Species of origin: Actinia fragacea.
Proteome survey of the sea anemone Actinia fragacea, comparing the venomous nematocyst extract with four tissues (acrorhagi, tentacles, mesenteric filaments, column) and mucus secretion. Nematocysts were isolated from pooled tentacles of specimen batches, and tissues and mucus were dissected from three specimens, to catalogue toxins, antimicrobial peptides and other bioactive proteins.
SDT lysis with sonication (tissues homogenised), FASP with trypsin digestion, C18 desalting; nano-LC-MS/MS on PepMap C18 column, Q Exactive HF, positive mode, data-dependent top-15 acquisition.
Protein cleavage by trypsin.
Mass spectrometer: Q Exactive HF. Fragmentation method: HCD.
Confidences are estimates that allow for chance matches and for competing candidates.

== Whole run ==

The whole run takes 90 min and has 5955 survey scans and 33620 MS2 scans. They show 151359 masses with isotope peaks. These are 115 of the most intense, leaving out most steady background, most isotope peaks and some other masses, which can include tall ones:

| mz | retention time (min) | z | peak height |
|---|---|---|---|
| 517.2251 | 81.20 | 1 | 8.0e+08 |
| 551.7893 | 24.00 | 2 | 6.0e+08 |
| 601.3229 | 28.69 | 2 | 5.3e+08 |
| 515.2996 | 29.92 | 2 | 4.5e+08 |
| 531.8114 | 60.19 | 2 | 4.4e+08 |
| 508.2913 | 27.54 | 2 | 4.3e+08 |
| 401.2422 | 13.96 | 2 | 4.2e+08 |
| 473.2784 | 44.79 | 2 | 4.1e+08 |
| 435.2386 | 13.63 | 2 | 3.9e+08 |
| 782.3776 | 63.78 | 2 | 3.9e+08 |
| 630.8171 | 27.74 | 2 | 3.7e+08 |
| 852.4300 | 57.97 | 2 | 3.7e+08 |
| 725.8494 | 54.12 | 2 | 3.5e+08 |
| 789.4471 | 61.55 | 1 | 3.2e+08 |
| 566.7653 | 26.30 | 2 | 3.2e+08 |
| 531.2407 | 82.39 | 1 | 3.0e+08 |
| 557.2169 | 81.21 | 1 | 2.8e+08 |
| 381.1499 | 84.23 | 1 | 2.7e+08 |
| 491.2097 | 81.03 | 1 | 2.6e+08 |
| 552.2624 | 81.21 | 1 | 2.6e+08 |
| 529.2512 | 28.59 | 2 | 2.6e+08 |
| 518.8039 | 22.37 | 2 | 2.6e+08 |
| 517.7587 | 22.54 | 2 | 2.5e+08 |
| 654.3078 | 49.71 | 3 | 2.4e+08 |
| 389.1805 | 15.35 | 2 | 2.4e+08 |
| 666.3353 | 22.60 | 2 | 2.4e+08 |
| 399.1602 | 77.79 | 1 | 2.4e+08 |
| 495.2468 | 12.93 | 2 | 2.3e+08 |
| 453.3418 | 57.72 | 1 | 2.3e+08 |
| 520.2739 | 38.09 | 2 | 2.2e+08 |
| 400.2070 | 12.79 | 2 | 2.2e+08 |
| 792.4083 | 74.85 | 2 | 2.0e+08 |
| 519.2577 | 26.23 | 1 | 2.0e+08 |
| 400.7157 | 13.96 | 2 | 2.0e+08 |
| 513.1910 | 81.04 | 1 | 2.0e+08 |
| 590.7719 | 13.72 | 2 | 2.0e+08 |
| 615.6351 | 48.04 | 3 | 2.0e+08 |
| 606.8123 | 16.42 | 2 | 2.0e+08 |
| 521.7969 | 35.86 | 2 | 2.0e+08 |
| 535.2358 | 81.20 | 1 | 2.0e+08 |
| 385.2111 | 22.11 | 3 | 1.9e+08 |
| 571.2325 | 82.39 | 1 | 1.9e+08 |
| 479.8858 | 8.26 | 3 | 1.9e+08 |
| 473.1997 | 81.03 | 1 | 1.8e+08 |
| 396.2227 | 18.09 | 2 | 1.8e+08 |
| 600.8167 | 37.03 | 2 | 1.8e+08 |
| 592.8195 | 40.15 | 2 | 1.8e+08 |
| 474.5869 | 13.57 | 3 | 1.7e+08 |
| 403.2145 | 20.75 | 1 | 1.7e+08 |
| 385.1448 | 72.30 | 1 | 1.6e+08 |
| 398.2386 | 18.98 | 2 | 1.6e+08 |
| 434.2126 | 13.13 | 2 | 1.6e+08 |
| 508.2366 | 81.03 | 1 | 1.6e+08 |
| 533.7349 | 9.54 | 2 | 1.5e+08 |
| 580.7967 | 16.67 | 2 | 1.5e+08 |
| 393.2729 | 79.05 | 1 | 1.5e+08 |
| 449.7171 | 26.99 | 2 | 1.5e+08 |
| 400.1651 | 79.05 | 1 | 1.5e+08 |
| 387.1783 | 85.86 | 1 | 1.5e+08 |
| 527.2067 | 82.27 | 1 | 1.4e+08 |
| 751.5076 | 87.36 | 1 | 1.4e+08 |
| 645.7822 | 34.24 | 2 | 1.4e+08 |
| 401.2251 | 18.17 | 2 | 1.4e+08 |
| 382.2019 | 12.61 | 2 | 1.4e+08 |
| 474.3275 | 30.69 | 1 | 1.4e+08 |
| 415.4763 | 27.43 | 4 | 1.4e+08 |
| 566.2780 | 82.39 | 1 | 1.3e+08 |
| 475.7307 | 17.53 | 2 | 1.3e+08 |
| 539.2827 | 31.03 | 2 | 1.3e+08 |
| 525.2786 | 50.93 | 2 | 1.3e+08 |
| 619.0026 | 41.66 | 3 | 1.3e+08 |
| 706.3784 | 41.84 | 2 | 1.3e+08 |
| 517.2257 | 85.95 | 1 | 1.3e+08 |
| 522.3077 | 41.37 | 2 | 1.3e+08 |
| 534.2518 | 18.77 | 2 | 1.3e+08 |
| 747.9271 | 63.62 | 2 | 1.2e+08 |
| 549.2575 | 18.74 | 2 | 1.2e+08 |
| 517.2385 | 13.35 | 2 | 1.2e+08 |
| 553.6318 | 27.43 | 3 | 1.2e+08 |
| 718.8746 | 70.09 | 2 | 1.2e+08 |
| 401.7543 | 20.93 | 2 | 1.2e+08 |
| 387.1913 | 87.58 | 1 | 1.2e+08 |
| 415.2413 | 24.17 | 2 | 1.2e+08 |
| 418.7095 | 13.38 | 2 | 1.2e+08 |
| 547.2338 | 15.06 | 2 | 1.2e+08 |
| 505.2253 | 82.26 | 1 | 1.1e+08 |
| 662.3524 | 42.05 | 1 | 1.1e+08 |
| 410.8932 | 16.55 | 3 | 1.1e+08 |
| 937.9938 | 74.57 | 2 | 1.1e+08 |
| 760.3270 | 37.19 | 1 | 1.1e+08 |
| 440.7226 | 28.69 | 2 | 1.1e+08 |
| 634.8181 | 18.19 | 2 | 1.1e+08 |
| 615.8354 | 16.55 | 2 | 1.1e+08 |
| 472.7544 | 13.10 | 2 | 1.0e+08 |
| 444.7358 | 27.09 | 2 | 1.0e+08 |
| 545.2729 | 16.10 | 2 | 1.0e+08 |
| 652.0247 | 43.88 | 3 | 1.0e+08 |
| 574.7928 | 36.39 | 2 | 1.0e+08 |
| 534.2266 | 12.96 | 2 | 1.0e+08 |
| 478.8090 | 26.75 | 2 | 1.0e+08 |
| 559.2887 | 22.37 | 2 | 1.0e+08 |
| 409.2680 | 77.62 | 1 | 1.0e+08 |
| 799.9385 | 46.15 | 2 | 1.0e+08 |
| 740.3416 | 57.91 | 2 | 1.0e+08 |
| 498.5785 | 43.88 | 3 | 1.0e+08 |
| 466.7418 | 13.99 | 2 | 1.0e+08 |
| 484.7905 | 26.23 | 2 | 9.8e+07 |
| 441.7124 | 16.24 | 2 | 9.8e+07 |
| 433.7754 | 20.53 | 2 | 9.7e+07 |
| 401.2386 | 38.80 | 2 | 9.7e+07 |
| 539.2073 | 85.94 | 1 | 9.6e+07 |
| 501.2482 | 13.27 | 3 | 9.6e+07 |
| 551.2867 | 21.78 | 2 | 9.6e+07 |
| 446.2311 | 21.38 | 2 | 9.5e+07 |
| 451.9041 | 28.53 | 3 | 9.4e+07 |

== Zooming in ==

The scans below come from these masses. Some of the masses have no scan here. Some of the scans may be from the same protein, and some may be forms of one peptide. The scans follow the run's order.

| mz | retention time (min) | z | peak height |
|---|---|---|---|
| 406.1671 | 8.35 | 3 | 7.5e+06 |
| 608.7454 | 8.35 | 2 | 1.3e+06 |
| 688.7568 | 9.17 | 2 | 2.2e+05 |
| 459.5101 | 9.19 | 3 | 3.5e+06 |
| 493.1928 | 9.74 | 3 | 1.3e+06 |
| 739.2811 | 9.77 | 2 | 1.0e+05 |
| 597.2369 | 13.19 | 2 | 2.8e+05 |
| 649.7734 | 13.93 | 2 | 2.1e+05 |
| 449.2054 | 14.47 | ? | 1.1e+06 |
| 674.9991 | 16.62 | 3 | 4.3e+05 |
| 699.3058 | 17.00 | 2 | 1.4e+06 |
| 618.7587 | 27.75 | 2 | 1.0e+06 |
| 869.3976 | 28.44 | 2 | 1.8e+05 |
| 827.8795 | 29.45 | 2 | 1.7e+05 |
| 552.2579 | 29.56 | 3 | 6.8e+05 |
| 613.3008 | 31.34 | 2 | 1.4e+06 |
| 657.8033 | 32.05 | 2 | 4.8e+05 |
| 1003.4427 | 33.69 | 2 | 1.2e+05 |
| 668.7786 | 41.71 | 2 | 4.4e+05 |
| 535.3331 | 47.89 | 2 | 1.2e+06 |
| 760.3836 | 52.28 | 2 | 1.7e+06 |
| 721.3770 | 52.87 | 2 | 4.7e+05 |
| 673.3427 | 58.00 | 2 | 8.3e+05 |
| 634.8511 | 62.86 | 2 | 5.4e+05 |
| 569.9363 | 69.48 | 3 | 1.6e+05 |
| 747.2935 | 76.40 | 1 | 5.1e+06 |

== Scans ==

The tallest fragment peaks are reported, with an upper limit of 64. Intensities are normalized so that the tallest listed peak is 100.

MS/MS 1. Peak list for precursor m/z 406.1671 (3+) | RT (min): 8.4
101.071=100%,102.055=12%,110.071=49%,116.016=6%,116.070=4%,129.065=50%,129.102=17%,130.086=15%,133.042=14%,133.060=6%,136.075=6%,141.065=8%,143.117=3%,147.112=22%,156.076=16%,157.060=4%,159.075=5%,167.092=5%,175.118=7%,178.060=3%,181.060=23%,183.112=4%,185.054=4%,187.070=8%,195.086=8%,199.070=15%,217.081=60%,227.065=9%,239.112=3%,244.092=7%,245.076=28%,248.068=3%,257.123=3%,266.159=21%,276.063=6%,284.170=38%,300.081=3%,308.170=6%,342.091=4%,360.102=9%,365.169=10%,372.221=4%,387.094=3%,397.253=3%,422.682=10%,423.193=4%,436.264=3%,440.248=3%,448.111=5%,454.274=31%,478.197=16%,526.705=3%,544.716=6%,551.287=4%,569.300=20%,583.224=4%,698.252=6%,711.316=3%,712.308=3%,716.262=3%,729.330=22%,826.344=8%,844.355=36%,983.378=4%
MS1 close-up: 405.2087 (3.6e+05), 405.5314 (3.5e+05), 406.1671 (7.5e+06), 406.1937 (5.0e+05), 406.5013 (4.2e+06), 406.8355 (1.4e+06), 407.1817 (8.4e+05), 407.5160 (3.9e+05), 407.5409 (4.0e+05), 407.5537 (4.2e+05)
Interpreted peaks:
y1 +K	147.112
y2 +H	284.170
y3 +I	397.253
y4 +G	454.274
y5 +D	569.300
y6 +C[+57.0215]	729.330
y6²⁺	365.169
y7 +D	844.355
y7²⁺	422.682
y9²⁺ +DE	544.716
b2 +GA	129.065
b3 +D	244.092
y1-H2O	129.102
y1-NH3	130.086
y2-H2O	266.159
y4-H2O	436.264
y5-H2O	551.287
y6-H2O	711.316
y6-NH3	712.308
y7-H2O	826.344
y8-H2O²⁺	478.197
a2	101.071
int(AD-CO)	159.075
int(AD)	187.070
int(DE-CO)	217.081
int(DE-H2O)	227.065
int(DE)	245.076
int(DC[+57.0215]-CO)	248.068
int(DC[+57.0215])	276.063
int(GIH)	308.170
int(DED-H2O)	342.091
int(DED)	360.102
int(DGIH)	423.193
int(DC[+57.0215]DG)	448.111
imm E	102.055
imm H	110.071
imm C(cam)	133.042
Putative peptide: GADEDC[+57.0215]DGIHK
Reliability: firm
From: Uncharacterized protein LOC116299336 (LOC116299336, A0A6P8I9C2, Actinia tenebrosa)

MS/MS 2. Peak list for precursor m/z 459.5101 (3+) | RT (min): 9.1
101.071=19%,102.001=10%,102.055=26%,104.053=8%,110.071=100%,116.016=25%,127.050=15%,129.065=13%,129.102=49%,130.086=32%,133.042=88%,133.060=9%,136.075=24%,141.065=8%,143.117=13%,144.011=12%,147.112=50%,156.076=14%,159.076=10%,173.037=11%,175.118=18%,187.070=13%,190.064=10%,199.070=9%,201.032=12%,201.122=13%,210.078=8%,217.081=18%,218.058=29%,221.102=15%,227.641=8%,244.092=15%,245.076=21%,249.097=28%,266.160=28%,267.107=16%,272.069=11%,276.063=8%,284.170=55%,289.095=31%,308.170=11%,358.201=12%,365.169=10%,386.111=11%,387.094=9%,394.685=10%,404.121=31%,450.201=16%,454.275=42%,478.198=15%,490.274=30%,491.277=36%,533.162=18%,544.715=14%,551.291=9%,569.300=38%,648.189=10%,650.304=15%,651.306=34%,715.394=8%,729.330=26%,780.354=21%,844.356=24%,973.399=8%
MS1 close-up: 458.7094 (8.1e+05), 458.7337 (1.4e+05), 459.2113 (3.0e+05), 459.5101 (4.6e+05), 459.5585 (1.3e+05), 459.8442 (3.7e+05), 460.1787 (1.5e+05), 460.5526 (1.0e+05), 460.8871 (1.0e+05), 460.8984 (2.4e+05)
Against scan 1, the neutral mass is about 160.03 Da heavier. Recurring here: scan 1's y1, y2, y4, y5, y6, y6²⁺, y7 and y9²⁺. Shifted by that mass: scan 1's b2 to 289.095 (b3 here), b3 to 404.121 (b4 here).
Interpreted peaks:
y1 +K	147.112
y2 +H	284.170
y4 +GI	454.275
y4²⁺	227.641
y5 +D	569.300
y6 +C[+57.0215]	729.330
y6²⁺	365.169
y7 +D	844.356
y8 +E	973.399
y9²⁺ +D	544.715
b2 +C[+57.0215]G	218.058
b3 +A	289.095
b4 +D	404.121
b5 +E	533.162
b6 +D	648.189
y1-H2O	129.102
y1-NH3	130.086
y2-H2O	266.160
y5-H2O	551.291
y8-H2O²⁺	478.198
b4-H2O	386.111
a1	133.042
a2	190.064
int(GA-CO)	101.071
int(GA)	129.065
int(AD-CO)	159.076
int(AD)	187.070
int(DE-CO)	217.081
int(GAD)	244.092
int(DE)	245.076
int(DC[+57.0215])	276.063
int(GIH)	308.170
imm E	102.055
imm H	110.071
Putative peptide: C[+57.0215]GADEDC[+57.0215]DGIHK
Reliability: firm
From: Uncharacterized protein LOC116299336 (LOC116299336, A0A6P8I9C2, Actinia tenebrosa)

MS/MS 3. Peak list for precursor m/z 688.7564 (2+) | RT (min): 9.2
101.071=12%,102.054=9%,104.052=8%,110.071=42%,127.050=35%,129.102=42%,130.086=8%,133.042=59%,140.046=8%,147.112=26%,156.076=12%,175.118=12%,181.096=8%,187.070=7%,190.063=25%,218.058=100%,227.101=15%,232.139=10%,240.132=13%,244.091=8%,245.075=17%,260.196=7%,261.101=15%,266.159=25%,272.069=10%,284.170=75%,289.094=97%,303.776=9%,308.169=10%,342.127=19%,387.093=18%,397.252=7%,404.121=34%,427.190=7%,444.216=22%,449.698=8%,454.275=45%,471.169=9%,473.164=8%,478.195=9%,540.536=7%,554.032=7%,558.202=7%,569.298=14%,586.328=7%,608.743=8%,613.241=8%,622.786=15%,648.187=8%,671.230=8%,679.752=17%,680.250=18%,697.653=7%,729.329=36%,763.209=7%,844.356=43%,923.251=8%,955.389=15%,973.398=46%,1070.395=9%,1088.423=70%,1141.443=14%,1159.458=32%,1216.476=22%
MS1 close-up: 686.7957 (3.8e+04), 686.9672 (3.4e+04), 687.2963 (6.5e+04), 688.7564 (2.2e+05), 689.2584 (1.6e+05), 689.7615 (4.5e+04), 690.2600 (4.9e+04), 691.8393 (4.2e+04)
Same neutral mass as scan 2, in a different charge state and at about the same time. The peaks in common include that scan's b6, y1, y2, y4, y5, y6, y7 and y8.
Interpreted peaks:
y1 +K	147.112
y2 +H	284.170
y3 +I	397.252
y4 +G	454.275
y5 +D	569.298
y6 +C[+57.0215]	729.329
y7 +D	844.356
y8 +E	973.398
y9 +D	1088.423
y10 +A	1159.458
y11 +G	1216.476
y11²⁺	608.743
b2 +C[+57.0215]G	218.058
b3 +A	289.094
b4 +D	404.121
b6 +ED	648.187
b8 +C[+57.0215]D	923.251
y1-H2O	129.102
y1-NH3	130.086
y2-H2O	266.159
y8-H2O	955.389
y8-H2O²⁺	478.195
y10-H2O	1141.443
a1	133.042
a2	190.063
a3	261.101
precursor-H2O²⁺	679.752
precursor-NH3²⁺	680.250
int(AD)	187.070
int(GAD)	244.091
int(DE)	245.075
int(GIH)	308.169
imm E	102.054
imm H	110.071
Putative peptide: C[+57.0215]GADEDC[+57.0215]DGIHK
Reliability: good
From: Uncharacterized protein LOC116299336 (LOC116299336, A0A6P8I9C2, Actinia tenebrosa)

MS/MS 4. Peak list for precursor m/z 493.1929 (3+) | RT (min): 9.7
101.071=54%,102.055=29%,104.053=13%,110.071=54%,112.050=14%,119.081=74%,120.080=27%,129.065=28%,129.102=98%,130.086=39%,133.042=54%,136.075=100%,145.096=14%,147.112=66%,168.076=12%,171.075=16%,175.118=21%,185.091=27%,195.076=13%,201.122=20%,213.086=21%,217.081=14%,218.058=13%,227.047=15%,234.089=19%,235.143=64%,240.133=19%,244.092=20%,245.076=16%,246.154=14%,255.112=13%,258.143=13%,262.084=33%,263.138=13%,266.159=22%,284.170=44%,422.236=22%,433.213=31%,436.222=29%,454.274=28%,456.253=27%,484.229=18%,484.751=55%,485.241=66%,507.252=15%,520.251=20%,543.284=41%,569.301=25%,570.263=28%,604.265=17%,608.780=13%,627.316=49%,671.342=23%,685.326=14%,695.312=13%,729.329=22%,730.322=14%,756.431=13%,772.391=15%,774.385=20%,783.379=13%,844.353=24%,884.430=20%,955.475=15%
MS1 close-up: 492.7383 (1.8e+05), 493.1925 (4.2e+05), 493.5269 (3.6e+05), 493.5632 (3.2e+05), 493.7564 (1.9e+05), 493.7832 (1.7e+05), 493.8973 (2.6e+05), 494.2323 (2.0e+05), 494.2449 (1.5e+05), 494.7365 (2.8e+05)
Relative to scan 2, the neutral mass is about 101.05 Da heavier. The peaks in common include scan 2's y1, y2, y4, y5, y6 and y7.
Interpreted peaks:
y1 +K	147.112
y2 +H	284.170
y4 +GI	454.274
y5 +D	569.301
y6 +C[+57.0215]	729.329
y7 +D	844.353
b2 +TC[+57.0215]	262.084
y1-H2O	129.102
y1-NH3	130.086
y2-H2O	266.159
a2	234.089
imm E	102.055
imm H	110.071
imm C(cam)	133.042
Putative peptide: TC[+57.0215]GADEDC[+57.0215]DGIHK
Reliability: firm
From: Uncharacterized protein LOC116299336 (LOC116299336, A0A6P8I9C2, Actinia tenebrosa)

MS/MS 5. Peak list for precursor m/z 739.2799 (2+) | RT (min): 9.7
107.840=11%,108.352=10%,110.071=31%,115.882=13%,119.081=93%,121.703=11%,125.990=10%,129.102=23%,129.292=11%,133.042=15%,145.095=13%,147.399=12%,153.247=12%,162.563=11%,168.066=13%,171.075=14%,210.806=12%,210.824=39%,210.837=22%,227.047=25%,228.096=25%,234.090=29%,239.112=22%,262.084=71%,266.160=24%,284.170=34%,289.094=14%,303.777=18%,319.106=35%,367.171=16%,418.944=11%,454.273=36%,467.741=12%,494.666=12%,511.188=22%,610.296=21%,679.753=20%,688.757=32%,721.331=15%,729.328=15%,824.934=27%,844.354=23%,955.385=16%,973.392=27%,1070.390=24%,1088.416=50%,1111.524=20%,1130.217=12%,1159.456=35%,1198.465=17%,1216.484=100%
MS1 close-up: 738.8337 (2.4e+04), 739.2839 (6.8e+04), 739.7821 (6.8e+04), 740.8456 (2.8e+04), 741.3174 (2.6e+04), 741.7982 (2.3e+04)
The same neutral mass as scan 4, in a different charge state and at about the same time. The peaks in common include that scan's b2, y2, y4, y6 and y7.
Interpreted peaks:
y2 +HK	284.170
y4 +GI	454.273
y6 +C[+57.0215]D	729.328
y7 +D	844.354
y8 +E	973.392
y9 +D	1088.416
y10 +A	1159.456
y11 +G	1216.484
y12²⁺ +C[+57.0215]	688.757
b2 +TC[+57.0215]	262.084
b3 +G	319.106
y1-H2O	129.102
y2-H2O	266.160
y8-H2O	955.385
y11-H2O	1198.465
y12-H2O²⁺	679.753
a2	234.090
int(C[+57.0215]GA)	289.094
imm H	110.071
imm C(cam)	133.042
Putative peptide: TC[+57.0215]GADEDC[+57.0215]DGIHK
Reliability: good
From: Uncharacterized protein LOC116299336 (LOC116299336, A0A6P8I9C2, Actinia tenebrosa)

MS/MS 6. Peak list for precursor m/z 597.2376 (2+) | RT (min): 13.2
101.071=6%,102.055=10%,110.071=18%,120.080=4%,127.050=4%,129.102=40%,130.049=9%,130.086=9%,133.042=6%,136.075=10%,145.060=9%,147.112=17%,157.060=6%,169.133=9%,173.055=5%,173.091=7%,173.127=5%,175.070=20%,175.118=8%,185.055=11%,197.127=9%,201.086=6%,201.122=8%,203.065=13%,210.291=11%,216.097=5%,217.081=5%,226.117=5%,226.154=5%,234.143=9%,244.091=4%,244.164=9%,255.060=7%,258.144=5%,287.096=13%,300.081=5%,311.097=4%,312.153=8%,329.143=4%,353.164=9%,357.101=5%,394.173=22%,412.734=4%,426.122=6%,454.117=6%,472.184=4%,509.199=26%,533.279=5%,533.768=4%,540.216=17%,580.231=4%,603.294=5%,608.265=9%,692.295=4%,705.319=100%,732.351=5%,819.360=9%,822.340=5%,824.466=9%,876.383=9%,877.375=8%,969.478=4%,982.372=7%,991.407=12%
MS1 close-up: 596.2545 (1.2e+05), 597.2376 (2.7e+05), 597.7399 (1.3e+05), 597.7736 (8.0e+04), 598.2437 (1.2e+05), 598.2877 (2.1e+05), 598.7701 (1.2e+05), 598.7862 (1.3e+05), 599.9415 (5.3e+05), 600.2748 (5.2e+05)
Interpreted peaks:
y1 +K	147.112
y2 +S	234.143
y3 +C[+57.0215]	394.173
y4 +D	509.199
y5 +V	608.265
y6 +P	705.319
y6²⁺	353.164
y7 +N	819.360
y8 +G	876.383
y9 +N[+0.9840]	991.407
b2 +DS	203.065
y1-H2O	129.102
y1-NH3	130.086
b2-H2O	185.055
b3-H2O	300.081
b4-H2O	357.101
a2	175.070
int(N[+0.9840]G-CO)	145.060
int(PV-CO)	169.133
int(N[+0.9840]G)	173.055
int(PV)	197.127
int(N[+0.9840]GN)	287.096
int(PVD)	312.153
int(PVDC[+57.0215])	472.184
imm C(cam)	133.042
Putative peptide: DSN[+0.9840]GNPVDC[+57.0215]SK
Reliability: firm
From: Uncharacterized protein LOC116299336 (LOC116299336, A0A6P8I9C2, Actinia tenebrosa)

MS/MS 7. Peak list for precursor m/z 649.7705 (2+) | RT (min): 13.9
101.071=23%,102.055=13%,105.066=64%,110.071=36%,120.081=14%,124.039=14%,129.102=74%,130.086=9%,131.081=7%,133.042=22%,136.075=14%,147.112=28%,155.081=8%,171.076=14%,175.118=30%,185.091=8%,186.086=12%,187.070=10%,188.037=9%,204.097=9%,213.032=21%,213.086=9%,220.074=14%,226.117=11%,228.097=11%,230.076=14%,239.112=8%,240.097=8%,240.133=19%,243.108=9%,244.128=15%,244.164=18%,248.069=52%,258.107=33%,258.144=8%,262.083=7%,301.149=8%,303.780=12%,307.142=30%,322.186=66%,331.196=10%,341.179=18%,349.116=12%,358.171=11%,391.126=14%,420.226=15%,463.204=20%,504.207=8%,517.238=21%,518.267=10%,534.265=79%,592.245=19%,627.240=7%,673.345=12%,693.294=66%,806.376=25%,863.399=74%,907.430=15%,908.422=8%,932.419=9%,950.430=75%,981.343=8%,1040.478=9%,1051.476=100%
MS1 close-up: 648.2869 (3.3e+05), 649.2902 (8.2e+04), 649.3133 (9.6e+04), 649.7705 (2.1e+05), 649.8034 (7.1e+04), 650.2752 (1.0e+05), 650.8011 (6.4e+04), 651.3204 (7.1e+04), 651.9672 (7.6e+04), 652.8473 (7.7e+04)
Interpreted peaks:
y1 +R	175.118
y3 +C[+57.0215]Q	463.204
y4 +E	592.245
y5 +T	693.294
y6 +L	806.376
y7 +G	863.399
y8 +S	950.430
y9 +T	1051.476
b2 +SC[+57.0215]	248.069
b3 +T	349.116
y8-H2O	932.419
y9-H2O²⁺	517.238
a2	220.074
int(SGL-H2O)	240.133
int(SGL)	258.144
int(TEC[+57.0215])	391.126
int(LTEC[+57.0215])	504.207
imm Q	101.071
imm E	102.055
imm C(cam)	133.042
Putative peptide: SC[+57.0215]TSGLTEC[+57.0215]QR
Reliability: good
From: Uncharacterized protein LOC116299336 (LOC116299336, A0A6P8I9C2, Actinia tenebrosa)

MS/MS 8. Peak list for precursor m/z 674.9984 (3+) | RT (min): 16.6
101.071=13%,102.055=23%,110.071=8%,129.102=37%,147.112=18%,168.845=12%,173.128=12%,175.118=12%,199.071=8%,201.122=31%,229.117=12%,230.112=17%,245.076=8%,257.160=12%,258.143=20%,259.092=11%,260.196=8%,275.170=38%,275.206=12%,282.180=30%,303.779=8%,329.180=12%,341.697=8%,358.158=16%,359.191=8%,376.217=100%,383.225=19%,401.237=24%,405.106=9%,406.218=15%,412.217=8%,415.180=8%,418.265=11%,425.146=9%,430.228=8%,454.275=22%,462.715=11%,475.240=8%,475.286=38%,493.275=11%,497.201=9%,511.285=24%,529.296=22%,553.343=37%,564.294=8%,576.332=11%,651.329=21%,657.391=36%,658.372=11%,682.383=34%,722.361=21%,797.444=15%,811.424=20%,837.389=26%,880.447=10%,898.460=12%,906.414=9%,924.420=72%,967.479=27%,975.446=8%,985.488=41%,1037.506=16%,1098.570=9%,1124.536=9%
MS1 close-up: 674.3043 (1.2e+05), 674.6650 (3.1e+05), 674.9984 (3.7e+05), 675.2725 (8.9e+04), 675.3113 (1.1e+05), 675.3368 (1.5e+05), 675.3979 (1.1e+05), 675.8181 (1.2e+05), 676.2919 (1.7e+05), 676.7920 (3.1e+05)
Interpreted peaks:
y1 +K	147.112
y2 +K	275.206
y5 +SSD	564.294
y6 +S	651.329
y7 +A	722.361
y8 +D	837.389
y9 +S	924.420
y9²⁺	462.715
y10 +I	1037.506
y11 +S	1124.536
b4	454.275
b5 +V	553.343
b6 +E	682.383
b6²⁺	341.697
b7 +E	811.424
b7²⁺	406.218
b8 +S	898.460
b9 +S	985.488
b10 +I	1098.570
y1-H2O	129.102
y9-H2O	906.414
b8-H2O	880.447
b9-H2O	967.479
int(VEE)	358.158
imm E	102.055
Putative peptide: RTPVVEESSISDASSSDKK with an M+1 precursor
Reliability: good
From: Protein PRRC2C-like (LOC116297697, A0A6P8IAU6, Actinia tenebrosa)

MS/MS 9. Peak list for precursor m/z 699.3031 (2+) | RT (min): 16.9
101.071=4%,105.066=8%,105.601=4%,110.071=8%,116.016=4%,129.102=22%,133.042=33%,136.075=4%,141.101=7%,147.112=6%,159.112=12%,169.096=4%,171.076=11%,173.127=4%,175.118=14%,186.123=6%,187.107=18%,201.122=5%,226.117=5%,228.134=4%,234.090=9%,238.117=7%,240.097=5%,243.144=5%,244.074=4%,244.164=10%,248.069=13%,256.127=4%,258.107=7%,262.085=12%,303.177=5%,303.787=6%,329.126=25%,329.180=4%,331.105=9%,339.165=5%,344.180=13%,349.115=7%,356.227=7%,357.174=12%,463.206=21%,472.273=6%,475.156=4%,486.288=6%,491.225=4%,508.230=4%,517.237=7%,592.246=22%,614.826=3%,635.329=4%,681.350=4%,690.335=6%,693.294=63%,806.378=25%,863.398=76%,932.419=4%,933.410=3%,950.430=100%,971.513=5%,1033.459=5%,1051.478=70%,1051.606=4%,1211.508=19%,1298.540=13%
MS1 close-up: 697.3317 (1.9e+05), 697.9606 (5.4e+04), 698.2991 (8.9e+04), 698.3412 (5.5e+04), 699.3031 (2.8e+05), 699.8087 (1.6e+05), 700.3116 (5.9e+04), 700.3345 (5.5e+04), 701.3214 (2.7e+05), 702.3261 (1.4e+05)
Relative to scan 7, the neutral mass is about 99.07 Da heavier. Recurring here: that scan's y1, y3, y5, y7, y8 and y9.
Interpreted peaks:
y1 +R	175.118
y2 +Q	303.177
y3 +C[+57.0215]	463.206
y5 +TE	693.294
y7 +GL	863.398
y8 +S	950.430
y9 +T	1051.478
y10 +C[+57.0215]	1211.508
y11 +S	1298.540
b2 +VS	187.107
y8-H2O	932.419
y8-NH3	933.410
y9-H2O	1033.459
y9-H2O²⁺	517.237
b2-H2O	169.096
b3-H2O	329.126
a2	159.112
int(C[+57.0215]T-CO)	234.090
int(C[+57.0215]T-H2O)	244.074
int(SC[+57.0215])	248.069
int(C[+57.0215]T)	262.085
int(SC[+57.0215]T-H2O)	331.105
int(LTE)	344.180
int(SC[+57.0215]T)	349.115
imm Q	101.071
imm C(cam)	133.042
Putative peptide: VSC[+57.0215]TSGLTEC[+57.0215]QR
Reliability: good
From: Uncharacterized protein LOC116299336 (LOC116299336, A0A6P8I9C2, Actinia tenebrosa)

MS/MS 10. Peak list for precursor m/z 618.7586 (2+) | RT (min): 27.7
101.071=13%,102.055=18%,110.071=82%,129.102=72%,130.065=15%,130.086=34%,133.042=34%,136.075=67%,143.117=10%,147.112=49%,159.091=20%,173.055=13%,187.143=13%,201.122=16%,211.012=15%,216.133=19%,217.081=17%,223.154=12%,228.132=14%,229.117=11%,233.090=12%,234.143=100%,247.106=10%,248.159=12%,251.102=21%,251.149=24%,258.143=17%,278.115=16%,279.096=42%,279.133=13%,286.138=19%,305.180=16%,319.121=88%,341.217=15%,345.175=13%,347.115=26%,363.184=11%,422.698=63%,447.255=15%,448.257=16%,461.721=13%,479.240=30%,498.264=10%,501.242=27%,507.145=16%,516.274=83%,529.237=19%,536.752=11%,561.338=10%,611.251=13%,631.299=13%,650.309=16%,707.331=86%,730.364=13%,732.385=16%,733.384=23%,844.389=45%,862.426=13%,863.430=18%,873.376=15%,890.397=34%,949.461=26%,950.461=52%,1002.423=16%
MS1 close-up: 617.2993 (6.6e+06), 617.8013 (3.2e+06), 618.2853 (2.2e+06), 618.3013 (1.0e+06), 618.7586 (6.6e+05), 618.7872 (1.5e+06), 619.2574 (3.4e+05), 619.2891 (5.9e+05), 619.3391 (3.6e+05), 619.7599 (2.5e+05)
Interpreted peaks:
y1 +K	147.112
y3 +TG	305.180
y5 +PN	516.274
y6 +D	631.299
y7 +V	730.364
y8 +C[+57.0215]	890.397
b2 +C[+57.0215]W	347.115
b3 +C[+57.0215]	507.145
y1-H2O	129.102
y1-NH3	130.086
y5-H2O	498.264
y8-NH3	873.376
a1	133.042
a2	319.121
imm W	159.091
Putative peptide: C[+57.0215]WC[+57.0215]VDPNTGK
Reliability: firm
From: Uncharacterized protein LOC116299336 (LOC116299336, A0A6P8I9C2, Actinia tenebrosa)

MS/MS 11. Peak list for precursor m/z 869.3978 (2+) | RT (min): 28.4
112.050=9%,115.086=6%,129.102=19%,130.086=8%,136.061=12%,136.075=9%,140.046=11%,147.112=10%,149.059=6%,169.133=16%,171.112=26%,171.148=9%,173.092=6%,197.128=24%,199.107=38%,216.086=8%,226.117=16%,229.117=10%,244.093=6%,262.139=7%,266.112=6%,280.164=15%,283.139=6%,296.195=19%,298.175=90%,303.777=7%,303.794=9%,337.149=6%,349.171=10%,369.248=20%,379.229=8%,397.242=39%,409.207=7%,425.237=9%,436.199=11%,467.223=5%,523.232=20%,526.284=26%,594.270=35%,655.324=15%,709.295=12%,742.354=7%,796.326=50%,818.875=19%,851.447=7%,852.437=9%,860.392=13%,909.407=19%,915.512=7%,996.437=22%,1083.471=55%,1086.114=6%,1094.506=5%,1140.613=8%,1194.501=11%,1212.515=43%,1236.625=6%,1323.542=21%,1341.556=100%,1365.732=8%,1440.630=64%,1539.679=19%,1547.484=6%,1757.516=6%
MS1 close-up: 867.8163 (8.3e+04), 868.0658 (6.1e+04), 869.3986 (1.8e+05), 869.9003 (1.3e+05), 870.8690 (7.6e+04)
Interpreted peaks:
y1 +K	147.112
y2 +D	262.139
y3 +S	349.171
y4 +S	436.199
y5 +S	523.232
y6 +A	594.270
y7 +D	709.295
y8 +S	796.326
y9 +I	909.407
y10 +S	996.437
y11 +S	1083.471
y12 +E	1212.515
y13 +E	1341.556
y14 +V	1440.630
y15 +V	1539.679
y16²⁺ +P	818.875
b2 +TP	199.107
b3 +V	298.175
b4 +V	397.242
b5 +E	526.284
b6 +E	655.324
b7 +S	742.354
y1-H2O	129.102
y1-NH3	130.086
y12-H2O	1194.501
y13-H2O	1323.542
b3-H2O	280.164
b4-H2O	379.229
a2	171.112
a4	369.248
precursor-H2O²⁺	860.392
int(PV-CO)	169.133
int(PV)	197.128
int(VE)	229.117
int(PVV)	296.195
int(PVVE)	425.237
Putative peptide: TPVVEESSISDASSSDK
Reliability: firm
From: Protein PRRC2C-like (LOC116297697, A0A6P8IAU6, Actinia tenebrosa)

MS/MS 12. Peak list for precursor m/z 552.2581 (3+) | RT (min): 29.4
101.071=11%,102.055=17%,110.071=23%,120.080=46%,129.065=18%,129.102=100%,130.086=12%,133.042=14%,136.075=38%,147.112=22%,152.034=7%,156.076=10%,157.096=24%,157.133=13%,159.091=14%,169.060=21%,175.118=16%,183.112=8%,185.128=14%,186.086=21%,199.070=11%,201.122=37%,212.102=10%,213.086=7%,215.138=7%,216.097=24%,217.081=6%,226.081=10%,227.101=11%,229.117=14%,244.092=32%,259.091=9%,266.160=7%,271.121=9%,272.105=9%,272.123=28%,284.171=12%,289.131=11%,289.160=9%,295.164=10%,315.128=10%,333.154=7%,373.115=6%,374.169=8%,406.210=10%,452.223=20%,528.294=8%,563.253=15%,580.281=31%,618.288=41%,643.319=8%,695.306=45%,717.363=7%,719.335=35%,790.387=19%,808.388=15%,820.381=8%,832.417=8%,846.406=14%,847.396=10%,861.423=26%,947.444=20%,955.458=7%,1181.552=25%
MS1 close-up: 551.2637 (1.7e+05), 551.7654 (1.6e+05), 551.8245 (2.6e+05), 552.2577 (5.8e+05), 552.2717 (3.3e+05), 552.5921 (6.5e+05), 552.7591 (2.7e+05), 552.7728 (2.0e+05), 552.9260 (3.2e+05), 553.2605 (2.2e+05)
Interpreted peaks:
y1 +R	175.118
y2 +N	289.160
y3 +Y	452.223
y4 +Q	580.281
y5 +D	695.306
y6 +L	808.388
y7 +F	955.458
y9 +PE	1181.552
b2 +GQ	186.086
y4-NH3	563.253
y6-H2O	790.387
b2-NH3	169.060
int(PEF)	374.169
imm Q	101.071
imm E	102.055
imm F	120.080
imm C(cam)	133.042
imm Y	136.075
Putative peptide: GQC[+57.0215]KPEFLDQYNR
Reliability: firm
From: Uncharacterized protein LOC116299336 (LOC116299336, A0A6P8I9C2, Actinia tenebrosa)

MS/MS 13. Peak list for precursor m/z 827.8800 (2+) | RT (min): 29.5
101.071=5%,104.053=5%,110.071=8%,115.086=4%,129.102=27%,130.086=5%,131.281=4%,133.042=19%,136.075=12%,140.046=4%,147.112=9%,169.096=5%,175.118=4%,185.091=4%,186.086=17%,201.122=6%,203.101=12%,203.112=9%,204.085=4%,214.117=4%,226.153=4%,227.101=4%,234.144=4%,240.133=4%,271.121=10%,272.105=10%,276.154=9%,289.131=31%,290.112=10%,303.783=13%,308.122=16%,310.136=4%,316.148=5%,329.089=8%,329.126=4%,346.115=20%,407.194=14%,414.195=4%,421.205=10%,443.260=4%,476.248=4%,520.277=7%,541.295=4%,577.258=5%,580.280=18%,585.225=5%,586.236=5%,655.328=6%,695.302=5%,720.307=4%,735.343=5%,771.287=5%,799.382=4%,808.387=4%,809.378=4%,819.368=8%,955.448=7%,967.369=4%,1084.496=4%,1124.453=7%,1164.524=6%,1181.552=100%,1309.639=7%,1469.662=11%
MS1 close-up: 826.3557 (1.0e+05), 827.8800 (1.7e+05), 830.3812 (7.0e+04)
Same neutral mass as scan 12, at another charge and at about the same time. The peaks in common include that scan's b2, y1, y4, y5, y6, y7 and y9.
Interpreted peaks:
y1 +R	175.118
y4 +QYN	580.280
y5 +D	695.302
y6 +L	808.387
y7 +F	955.448
y8 +E	1084.496
y9 +P	1181.552
y10 +K	1309.639
y10²⁺	655.328
y11 +C[+57.0215]	1469.662
y11²⁺	735.343
y12²⁺ +Q	799.382
b2 +GQ	186.086
b3 +C[+57.0215]	346.115
y9-NH3	1164.524
b3-NH3	329.089
precursor-NH3²⁺	819.368
int(KP)	226.153
int(PE)	227.101
int(C[+57.0215]K)	289.131
imm Q	101.071
imm C(cam)	133.042
imm Y	136.075
Putative peptide: GQC[+57.0215]KPEFLDQYNR
Reliability: firm
From: Uncharacterized protein LOC116299336 (LOC116299336, A0A6P8I9C2, Actinia tenebrosa)

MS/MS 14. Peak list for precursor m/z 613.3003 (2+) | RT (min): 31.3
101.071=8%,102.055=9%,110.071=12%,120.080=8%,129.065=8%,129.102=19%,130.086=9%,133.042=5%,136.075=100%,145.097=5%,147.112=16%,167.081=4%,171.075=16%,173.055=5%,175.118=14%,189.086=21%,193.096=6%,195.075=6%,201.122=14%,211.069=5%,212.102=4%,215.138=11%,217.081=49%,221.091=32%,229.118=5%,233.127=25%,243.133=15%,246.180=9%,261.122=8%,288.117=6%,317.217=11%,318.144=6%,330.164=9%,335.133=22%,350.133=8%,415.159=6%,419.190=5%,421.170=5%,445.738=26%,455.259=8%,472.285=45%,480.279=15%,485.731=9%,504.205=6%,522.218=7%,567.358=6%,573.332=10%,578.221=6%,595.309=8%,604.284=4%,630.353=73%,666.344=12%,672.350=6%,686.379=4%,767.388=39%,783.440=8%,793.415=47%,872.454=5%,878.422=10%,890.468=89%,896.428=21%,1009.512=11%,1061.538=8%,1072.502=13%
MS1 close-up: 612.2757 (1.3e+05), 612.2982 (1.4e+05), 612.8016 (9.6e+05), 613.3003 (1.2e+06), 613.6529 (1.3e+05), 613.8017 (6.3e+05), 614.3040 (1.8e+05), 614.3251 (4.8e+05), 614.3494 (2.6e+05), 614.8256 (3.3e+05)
Interpreted peaks:
y1 +K	147.112
y2 +V	246.180
y3 +A	317.217
y4 +Y	480.279
y5 +D	595.309
y6 +A	666.344
y7 +T	767.388
y8 +E	896.428
y9 +L	1009.512
b2 +TD	217.081
b3 +L	330.164
y1-H2O	129.102
y1-NH3	130.086
y8-H2O	878.422
a2	189.086
int(TAD)	288.117
int(ADY)	350.133
int(ADYA)	421.170
imm E	102.055
imm Y	136.075
Putative peptide: TDLETADYAVK
Reliability: firm
From: Dolichyl-diphosphooligosaccharide--protein glycosyltransferase subunit 2 (LOC116290094, A0A6P8HJS3, Actinia tenebrosa)

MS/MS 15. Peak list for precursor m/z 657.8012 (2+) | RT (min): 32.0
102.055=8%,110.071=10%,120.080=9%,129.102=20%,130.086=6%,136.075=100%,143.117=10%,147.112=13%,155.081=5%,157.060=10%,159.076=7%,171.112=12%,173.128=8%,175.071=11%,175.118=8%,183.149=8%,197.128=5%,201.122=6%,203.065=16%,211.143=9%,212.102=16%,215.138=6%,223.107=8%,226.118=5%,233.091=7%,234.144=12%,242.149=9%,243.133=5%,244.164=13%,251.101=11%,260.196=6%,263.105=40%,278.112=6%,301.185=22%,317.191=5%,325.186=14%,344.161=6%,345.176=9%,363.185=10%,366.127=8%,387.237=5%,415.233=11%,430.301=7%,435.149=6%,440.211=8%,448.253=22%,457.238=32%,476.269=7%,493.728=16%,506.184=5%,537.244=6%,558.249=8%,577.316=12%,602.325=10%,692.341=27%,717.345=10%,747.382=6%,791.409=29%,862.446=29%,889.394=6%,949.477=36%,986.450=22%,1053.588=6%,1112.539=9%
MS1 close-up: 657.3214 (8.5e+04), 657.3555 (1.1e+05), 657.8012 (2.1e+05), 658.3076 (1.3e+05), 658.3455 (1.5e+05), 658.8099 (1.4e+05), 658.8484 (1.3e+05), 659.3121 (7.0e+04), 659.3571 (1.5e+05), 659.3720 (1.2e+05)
Interpreted peaks:
y1 +K	147.112
y2 +S	234.144
y3 +E	363.185
y4 +I	476.269
y5 +T	577.316
y6 +D	692.341
y7 +V	791.409
y8 +A	862.446
y9 +S	949.477
y10 +Y	1112.539
b2 +SD	203.065
b3 +Y	366.127
y1-H2O	129.102
y1-NH3	130.086
y3-H2O	345.176
b4-H2O	435.149
b5-H2O	506.184
a2	175.071
int(AV-CO)	143.117
int(SA)	159.076
int(AV)	171.112
int(TI-H2O)	197.128
int(TI)	215.138
int(YS-CO)	223.107
int(YS-H2O)	233.091
int(IE)	243.133
int(YS)	251.101
imm E	102.055
imm Y	136.075
Putative peptide: SDYSAVDTIESK
Reliability: firm
From: Protein PRRC2C-like (LOC116297697, A0A6P8IAU6, Actinia tenebrosa)

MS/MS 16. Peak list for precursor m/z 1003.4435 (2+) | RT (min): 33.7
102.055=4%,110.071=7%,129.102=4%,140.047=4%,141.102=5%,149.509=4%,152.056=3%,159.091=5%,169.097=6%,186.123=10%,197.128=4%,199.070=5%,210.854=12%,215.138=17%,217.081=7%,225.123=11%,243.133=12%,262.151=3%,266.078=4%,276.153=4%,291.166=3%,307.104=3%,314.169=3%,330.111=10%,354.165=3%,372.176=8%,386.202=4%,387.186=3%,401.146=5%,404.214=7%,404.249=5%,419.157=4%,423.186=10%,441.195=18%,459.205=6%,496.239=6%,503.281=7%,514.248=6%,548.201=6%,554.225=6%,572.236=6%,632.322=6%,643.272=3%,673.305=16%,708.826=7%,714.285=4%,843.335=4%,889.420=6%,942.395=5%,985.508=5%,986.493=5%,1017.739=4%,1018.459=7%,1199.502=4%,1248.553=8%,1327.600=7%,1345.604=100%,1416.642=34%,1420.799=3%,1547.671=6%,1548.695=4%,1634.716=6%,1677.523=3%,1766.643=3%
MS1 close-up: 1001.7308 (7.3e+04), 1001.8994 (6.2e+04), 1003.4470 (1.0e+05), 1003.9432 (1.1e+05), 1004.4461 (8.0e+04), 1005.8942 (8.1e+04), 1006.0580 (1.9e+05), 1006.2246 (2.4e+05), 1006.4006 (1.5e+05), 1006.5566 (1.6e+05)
Interpreted peaks:
y2 +EK	276.153
y3 +Q	404.214
y4 +V	503.281
y5 +E	632.322
y7 +QE	889.420
y8 +E	1018.459
y10 +TE	1248.553
y11 +P	1345.604
y11²⁺	673.305
y12 +A	1416.642
y12²⁺	708.826
y13 +M	1547.671
y14 +S	1634.716
b2 +EI	243.133
b3 +E	372.176
b4 +S	459.205
y1-H2O	129.102
y3-H2O	386.202
y3-NH3	387.186
y11-H2O	1327.600
b2-H2O	225.123
b3-H2O	354.165
b4-H2O	441.195
b5-H2O	572.236
b6-H2O	643.272
a1	102.055
a2	215.138
int(AP-CO)	141.102
int(AP)	169.097
int(ES-H2O)	199.070
int(ES)	217.081
int(ESMA)	419.157
Putative peptide: EIESMAPTEEQEEVQEK
Reliability: firm
From: Protein PRRC2C-like (LOC116297697, A0A6P8IAU6, Actinia tenebrosa)

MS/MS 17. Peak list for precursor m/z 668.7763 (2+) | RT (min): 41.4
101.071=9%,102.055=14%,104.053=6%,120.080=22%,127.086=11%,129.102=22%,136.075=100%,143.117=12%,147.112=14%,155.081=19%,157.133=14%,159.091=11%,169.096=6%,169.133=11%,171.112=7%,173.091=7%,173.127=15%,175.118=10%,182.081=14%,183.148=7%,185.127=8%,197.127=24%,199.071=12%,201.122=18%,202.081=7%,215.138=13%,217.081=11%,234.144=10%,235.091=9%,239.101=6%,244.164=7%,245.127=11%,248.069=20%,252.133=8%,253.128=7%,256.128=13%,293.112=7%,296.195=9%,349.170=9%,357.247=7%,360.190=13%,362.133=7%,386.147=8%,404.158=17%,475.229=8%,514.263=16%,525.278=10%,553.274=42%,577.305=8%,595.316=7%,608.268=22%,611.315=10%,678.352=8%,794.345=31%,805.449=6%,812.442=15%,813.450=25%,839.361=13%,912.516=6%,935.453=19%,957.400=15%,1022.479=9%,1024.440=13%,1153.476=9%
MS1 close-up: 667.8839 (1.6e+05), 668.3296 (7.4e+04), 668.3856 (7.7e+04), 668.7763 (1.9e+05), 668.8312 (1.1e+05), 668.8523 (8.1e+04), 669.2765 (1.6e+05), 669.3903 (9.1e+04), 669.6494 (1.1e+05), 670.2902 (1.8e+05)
Interpreted peaks:
y1 +K	147.112
y2 +S	234.144
y3 +D	349.170
y5 +C[+57.0215]V	608.268
y6 +W	794.345
y7 +Y	957.400
b2 +ES	217.081
y1-H2O	129.102
b2-H2O	199.071
b3-H2O	362.133
a1	102.055
imm Y	136.075
imm W	159.091
Putative peptide: ESYYWC[+57.0215]VDSK
Reliability: firm
From: Uncharacterized protein LOC116299336 (LOC116299336, A0A6P8I9C2, Actinia tenebrosa)

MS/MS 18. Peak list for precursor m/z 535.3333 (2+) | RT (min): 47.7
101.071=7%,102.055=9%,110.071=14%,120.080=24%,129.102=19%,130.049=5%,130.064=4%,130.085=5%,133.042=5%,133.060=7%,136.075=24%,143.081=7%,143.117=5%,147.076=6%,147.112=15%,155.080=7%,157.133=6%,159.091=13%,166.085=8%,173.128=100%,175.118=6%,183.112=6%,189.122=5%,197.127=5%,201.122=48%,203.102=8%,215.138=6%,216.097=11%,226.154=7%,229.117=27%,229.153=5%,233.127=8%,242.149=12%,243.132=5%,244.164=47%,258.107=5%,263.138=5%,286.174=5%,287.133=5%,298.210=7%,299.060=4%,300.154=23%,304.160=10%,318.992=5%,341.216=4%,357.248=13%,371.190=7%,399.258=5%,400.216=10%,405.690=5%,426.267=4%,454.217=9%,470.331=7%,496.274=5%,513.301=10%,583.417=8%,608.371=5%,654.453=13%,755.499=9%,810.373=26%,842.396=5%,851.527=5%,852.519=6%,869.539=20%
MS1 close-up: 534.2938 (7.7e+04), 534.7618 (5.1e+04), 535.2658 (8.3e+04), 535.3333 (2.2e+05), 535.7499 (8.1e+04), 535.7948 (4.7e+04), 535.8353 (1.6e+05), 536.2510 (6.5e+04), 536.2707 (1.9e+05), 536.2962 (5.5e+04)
Interpreted peaks:
y1 +K	147.112
y2 +P	244.164
y3 +L	357.248
y4 +L	470.331
y5 +I	583.417
y6 +A	654.453
y7 +T	755.499
y8 +N	869.539
b2 +SL	201.122
y1-H2O	129.102
y1-NH3	130.085
y2-H2O	226.154
y8-H2O	851.527
y8-NH3	852.519
y8-H2O²⁺	426.267
b2-H2O	183.112
a2	173.128
int(NT)	216.097
int(TAI)	286.174
int(NTA)	287.133
int(AIL)	298.210
int(TAIL)	399.258
int(LNTA)	400.216
Putative peptide: SLNTAILLPK
Reliability: firm
From: Dolichyl-diphosphooligosaccharide--protein glycosyltransferase subunit 2 (LOC116290094, A0A6P8HJS3, Actinia tenebrosa)

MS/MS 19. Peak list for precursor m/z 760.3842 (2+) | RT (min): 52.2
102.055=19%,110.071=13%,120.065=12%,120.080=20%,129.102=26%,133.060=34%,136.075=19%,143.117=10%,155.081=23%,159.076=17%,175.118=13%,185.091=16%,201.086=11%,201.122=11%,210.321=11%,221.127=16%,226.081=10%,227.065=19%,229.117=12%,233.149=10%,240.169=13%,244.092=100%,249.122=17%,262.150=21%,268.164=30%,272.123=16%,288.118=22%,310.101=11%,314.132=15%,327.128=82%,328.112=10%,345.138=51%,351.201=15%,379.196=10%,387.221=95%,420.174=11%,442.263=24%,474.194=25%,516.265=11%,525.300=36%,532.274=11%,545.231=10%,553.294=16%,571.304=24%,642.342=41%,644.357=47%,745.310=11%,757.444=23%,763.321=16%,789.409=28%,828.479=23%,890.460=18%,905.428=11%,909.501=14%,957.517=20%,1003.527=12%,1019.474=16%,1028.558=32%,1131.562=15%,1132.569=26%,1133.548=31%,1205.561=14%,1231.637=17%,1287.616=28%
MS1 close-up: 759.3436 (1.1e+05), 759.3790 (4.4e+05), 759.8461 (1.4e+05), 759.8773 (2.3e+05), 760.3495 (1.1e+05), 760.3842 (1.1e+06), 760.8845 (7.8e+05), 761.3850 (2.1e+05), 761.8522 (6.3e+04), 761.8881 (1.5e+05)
Interpreted peaks:
y1 +T	120.065
y2 +I	233.149
y4 +PG	387.221
y5 +E	516.265
y6 +K	644.357
y7 +I	757.444
y8 +A	828.479
y9 +E	957.517
y10 +A	1028.558
b2 +DQ	244.092
b3 +T	345.138
b7	763.321
b10 +IKE	1133.548
b12 +PG	1287.616
y1-H2O	102.055
b2-H2O	226.081
b2-NH3	227.065
b3-H2O	327.128
b3-NH3	328.112
b4-H2O	474.194
b5-H2O	545.231
b7-H2O	745.310
int(PG)	155.081
int(AE)	201.086
int(TF-CO)	221.127
int(TF)	249.122
int(PGI)	268.164
int(AEA)	272.123
int(EAIK)	442.263
imm F	120.080
Putative peptide: DQTFAEAIKEPGIT
Reliability: firm
From: Lysosomal aspartic protease-like (LOC116286470, A0A6P8H8V3, Actinia tenebrosa)

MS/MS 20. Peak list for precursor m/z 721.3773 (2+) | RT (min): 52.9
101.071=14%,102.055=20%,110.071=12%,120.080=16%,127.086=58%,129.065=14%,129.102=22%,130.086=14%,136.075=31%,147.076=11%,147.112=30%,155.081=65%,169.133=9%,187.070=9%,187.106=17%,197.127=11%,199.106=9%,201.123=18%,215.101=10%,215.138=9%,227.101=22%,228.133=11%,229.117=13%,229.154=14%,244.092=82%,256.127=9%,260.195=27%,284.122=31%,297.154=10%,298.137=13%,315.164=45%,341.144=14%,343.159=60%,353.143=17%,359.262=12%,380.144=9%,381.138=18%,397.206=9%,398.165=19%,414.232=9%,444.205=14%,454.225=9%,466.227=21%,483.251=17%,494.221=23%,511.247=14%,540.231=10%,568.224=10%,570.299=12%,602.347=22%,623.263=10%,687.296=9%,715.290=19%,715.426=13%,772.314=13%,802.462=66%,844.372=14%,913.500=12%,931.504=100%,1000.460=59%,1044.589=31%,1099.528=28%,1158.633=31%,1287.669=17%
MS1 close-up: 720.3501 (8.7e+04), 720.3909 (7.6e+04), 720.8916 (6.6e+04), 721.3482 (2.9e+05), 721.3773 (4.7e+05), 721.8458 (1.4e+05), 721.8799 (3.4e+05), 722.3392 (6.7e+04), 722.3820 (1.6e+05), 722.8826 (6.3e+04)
Interpreted peaks:
y1 +K	147.112
y2 +L	260.195
y3 +V	359.262
y5 +NE	602.347
y6 +L	715.426
y7 +S	802.462
y8 +E	931.504
y9 +L	1044.589
y10 +N	1158.633
y11 +E	1287.669
b2 +GP	155.081
b3 +E	284.122
b4 +N	398.165
b5 +L	511.247
y1-H2O	129.102
y1-NH3	130.086
y8-H2O	913.500
b4-NH3	381.138
b5-NH3	494.221
b6-NH3	623.263
a2	127.086
a3	256.127
a5	483.251
int(PE-CO)	199.106
int(SL)	201.123
int(PE)	227.101
int(NL)	228.133
int(EV)	229.117
int(EN)	244.092
int(SLN-H2O)	297.154
int(SLN)	315.164
int(PEN)	341.144
int(NEV)	343.159
int(NLES)	444.205
int(PENL)	454.225
imm E	102.055
Putative peptide: GPENLESLNEVLK
Reliability: firm
From: Dynein heavy chain 1, axonemal-like (LOC116288202, A0A6P8H5S6, Actinia tenebrosa)

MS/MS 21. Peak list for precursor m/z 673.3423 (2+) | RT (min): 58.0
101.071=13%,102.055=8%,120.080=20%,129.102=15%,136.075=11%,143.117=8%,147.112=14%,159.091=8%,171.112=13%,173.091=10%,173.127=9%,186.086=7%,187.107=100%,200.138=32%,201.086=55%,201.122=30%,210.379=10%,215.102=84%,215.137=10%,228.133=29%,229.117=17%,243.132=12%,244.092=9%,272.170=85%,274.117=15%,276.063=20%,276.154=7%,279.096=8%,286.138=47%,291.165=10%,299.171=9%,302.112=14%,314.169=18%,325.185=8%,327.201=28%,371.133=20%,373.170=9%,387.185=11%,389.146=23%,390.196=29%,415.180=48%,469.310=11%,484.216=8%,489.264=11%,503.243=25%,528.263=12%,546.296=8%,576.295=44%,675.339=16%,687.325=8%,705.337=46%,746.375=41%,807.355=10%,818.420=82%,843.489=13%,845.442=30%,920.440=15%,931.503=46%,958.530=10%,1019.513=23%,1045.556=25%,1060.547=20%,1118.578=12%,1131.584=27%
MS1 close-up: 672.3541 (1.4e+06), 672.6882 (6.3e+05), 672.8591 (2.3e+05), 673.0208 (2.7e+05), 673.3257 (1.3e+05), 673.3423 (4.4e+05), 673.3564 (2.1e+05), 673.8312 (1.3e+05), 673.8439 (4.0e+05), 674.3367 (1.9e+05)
Interpreted peaks:
y1 +K	147.112
y2 +E	276.154
y3 +N	390.196
y4 +V	489.264
y5 +S	576.295
y6 +E	705.337
y7 +I	818.420
y8 +I	931.503
y9 +E	1060.547
y10 +A	1131.584
b2 +DV	215.102
b3 +A	286.138
b4 +E	415.180
b5 +I	528.263
y1-H2O	129.102
y3-NH3	373.170
y6-H2O	687.325
a2	187.107
a4	387.185
int(VA-CO)	143.117
int(VA)	171.112
int(AE-CO)	173.091
int(AE)	201.086
int(EI-CO)	215.137
int(EI)	243.132
int(NE)	244.092
int(AEI)	314.169
imm E	102.055
Putative peptide: DVAEIIESVNEK
Reliability: firm
From: Metalloendopeptidase (LOC116288656, A0A6P8H7W8, Actinia tenebrosa)

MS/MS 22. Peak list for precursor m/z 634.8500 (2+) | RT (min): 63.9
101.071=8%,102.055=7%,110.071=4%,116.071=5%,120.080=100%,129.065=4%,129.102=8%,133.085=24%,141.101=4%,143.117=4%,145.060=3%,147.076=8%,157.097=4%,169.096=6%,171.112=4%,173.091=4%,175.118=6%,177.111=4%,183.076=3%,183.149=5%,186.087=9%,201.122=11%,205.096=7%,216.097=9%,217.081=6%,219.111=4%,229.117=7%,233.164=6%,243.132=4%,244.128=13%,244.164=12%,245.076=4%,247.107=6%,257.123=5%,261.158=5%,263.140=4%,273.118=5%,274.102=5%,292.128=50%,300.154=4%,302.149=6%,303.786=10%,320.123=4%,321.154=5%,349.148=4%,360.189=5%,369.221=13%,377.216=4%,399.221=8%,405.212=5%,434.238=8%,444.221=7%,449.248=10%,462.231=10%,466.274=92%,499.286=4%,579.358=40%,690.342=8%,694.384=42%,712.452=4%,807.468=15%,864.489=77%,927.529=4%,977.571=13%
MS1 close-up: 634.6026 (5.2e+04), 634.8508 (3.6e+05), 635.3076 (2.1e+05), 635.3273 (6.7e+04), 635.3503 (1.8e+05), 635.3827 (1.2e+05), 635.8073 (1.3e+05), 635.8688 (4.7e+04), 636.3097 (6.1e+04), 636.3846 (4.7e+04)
Interpreted peaks:
y1 +R	175.118
y3 +PP	369.221
y4 +P	466.274
y5 +I	579.358
y6 +D	694.384
y7 +I	807.468
y8 +G	864.489
y9 +L	977.571
b2 +SG	145.060
b3 +F	292.128
b4 +L	405.212
b5 +G	462.231
b7 +ID	690.342
y4-NH3	449.248
b5-H2O	444.221
a4	377.216
a5	434.238
int(LG-CO)	143.117
int(LG)	171.112
int(ID-CO)	201.122
int(GF)	205.096
int(ID)	229.117
int(FL-CO)	233.164
int(FL)	261.158
int(LGID)	399.221
imm F	120.080
Putative peptide: SGFLGIDIPPPR
Reliability: firm
From: Lysosomal aspartic protease-like (LOC116286470, A0A6P8H8V3, Actinia tenebrosa)

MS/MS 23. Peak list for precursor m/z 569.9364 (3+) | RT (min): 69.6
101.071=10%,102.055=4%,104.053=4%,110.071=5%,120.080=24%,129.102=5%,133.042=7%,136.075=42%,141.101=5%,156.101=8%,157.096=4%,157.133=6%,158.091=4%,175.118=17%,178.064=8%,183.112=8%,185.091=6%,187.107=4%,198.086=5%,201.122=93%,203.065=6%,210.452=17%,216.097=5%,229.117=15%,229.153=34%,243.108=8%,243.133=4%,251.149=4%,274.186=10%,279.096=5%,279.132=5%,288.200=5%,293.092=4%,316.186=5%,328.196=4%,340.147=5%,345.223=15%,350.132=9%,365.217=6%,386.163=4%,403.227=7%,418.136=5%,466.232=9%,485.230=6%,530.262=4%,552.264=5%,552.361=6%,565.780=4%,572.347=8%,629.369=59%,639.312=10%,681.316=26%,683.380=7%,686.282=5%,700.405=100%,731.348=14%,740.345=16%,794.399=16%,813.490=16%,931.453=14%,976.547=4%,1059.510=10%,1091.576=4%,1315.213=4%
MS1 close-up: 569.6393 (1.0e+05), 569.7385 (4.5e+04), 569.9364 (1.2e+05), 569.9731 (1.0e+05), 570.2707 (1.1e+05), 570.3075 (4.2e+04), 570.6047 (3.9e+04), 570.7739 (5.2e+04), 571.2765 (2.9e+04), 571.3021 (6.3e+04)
Interpreted peaks:
y1 +R	175.118
y2 +V	274.186
y3 +E	403.227
y5 +YD	681.316
y6 +I	794.399
y7 +H	931.453
y7²⁺	466.232
y8 +Q	1059.510
y8²⁺	530.262
y9²⁺ +A	565.780
y10²⁺ +F	639.312
y12²⁺ +SD	740.345
b2 +DI	229.117
y1-NH3	158.091
a2	201.122
int(SD)	203.065
int(HI)	251.149
int(YD)	279.096
int(SDF)	350.132
imm Q	101.071
imm E	102.055
imm H	110.071
imm F	120.080
imm Y	136.075
Putative peptide: DISDFAQHIYDEVR
Reliability: firm
From: a variant or close relative of Uncharacterized protein LOC116299336 (LOC116299336, A0A6P8I9C2, Actinia tenebrosa)

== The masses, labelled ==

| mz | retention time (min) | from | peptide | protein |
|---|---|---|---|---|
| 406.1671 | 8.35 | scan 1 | GADEDC[+57.0215]DGIHK | Uncharacterized protein LOC116299336 (A0A6P8I9C2) |
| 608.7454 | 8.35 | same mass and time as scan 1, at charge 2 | GADEDC[+57.0215]DGIHK | Uncharacterized protein LOC116299336 (A0A6P8I9C2) |
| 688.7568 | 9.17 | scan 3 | C[+57.0215]GADEDC[+57.0215]DGIHK | Uncharacterized protein LOC116299336 (A0A6P8I9C2) |
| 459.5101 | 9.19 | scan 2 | C[+57.0215]GADEDC[+57.0215]DGIHK | Uncharacterized protein LOC116299336 (A0A6P8I9C2) |
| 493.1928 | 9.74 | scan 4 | TC[+57.0215]GADEDC[+57.0215]DGIHK | Uncharacterized protein LOC116299336 (A0A6P8I9C2) |
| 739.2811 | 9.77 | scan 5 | TC[+57.0215]GADEDC[+57.0215]DGIHK | Uncharacterized protein LOC116299336 (A0A6P8I9C2) |
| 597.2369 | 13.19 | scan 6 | DSN[+0.9840]GNPVDC[+57.0215]SK | Uncharacterized protein LOC116299336 (A0A6P8I9C2) |
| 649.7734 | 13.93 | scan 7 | SC[+57.0215]TSGLTEC[+57.0215]QR | Uncharacterized protein LOC116299336 (A0A6P8I9C2) |
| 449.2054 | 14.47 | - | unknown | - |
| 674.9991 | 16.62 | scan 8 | RTPVVEESSISDASSSDKK with an M+1 precursor | Protein PRRC2C-like (A0A6P8IAU6) |
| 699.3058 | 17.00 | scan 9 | VSC[+57.0215]TSGLTEC[+57.0215]QR | Uncharacterized protein LOC116299336 (A0A6P8I9C2) |
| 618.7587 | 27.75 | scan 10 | C[+57.0215]WC[+57.0215]VDPNTGK | Uncharacterized protein LOC116299336 (A0A6P8I9C2) |
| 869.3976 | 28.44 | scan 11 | TPVVEESSISDASSSDK | Protein PRRC2C-like (A0A6P8IAU6) |
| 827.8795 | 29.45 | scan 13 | GQC[+57.0215]KPEFLDQYNR | Uncharacterized protein LOC116299336 (A0A6P8I9C2) |
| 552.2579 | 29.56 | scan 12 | GQC[+57.0215]KPEFLDQYNR | Uncharacterized protein LOC116299336 (A0A6P8I9C2) |
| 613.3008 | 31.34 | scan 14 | TDLETADYAVK | Dolichyl-diphosphooligosaccharide--protein glycosyltransferase subunit 2 (A0A6P8HJS3) |
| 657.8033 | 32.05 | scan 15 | SDYSAVDTIESK | Protein PRRC2C-like (A0A6P8IAU6) |
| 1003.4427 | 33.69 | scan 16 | EIESMAPTEEQEEVQEK | Protein PRRC2C-like (A0A6P8IAU6) |
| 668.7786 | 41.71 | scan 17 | ESYYWC[+57.0215]VDSK | Uncharacterized protein LOC116299336 (A0A6P8I9C2) |
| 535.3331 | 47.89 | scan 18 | SLNTAILLPK | Dolichyl-diphosphooligosaccharide--protein glycosyltransferase subunit 2 (A0A6P8HJS3) |
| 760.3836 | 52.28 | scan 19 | DQTFAEAIKEPGIT | Lysosomal aspartic protease-like (A0A6P8H8V3) |
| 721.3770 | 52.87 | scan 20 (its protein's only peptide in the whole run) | GPENLESLNEVLK | Dynein heavy chain 1, axonemal-like (A0A6P8H5S6) (rests on one peptide) |
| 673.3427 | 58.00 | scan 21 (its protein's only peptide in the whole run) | DVAEIIESVNEK | Metalloendopeptidase (A0A6P8H7W8) (rests on one peptide) |
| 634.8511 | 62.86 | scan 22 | SGFLGIDIPPPR | Lysosomal aspartic protease-like (A0A6P8H8V3) |
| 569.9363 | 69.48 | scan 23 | DISDFAQHIYDEVR | a variant or close relative of Uncharacterized protein LOC116299336 (A0A6P8I9C2) |
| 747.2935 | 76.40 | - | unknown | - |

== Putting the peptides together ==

- Scans 1, 2, 3, 4, 5, 6, 7, 9, 10, 12, 13, 17 and 23: 10 peptides of Uncharacterized protein LOC116299336 (LOC116299336, A0A6P8I9C2, Actinia tenebrosa) or of its close relatives.
- Scans 8, 11, 15 and 16: 4 peptides of Protein PRRC2C-like (LOC116297697, A0A6P8IAU6, Actinia tenebrosa). These scans cover residues 1434-1445, 1681-1697 and 1780-1798 of its 2808 residues.
- Scans 14 and 18: 2 peptides of Dolichyl-diphosphooligosaccharide--protein glycosyltransferase subunit 2 (LOC116290094, A0A6P8HJS3, Actinia tenebrosa). These scans cover residues 46-56 and 164-173 of its 652 residues.
- Scans 19 and 22: 2 peptides of Lysosomal aspartic protease-like (LOC116286470, A0A6P8H8V3, Actinia tenebrosa). These scans cover residues 157-170 and 348-359 of its 390 residues.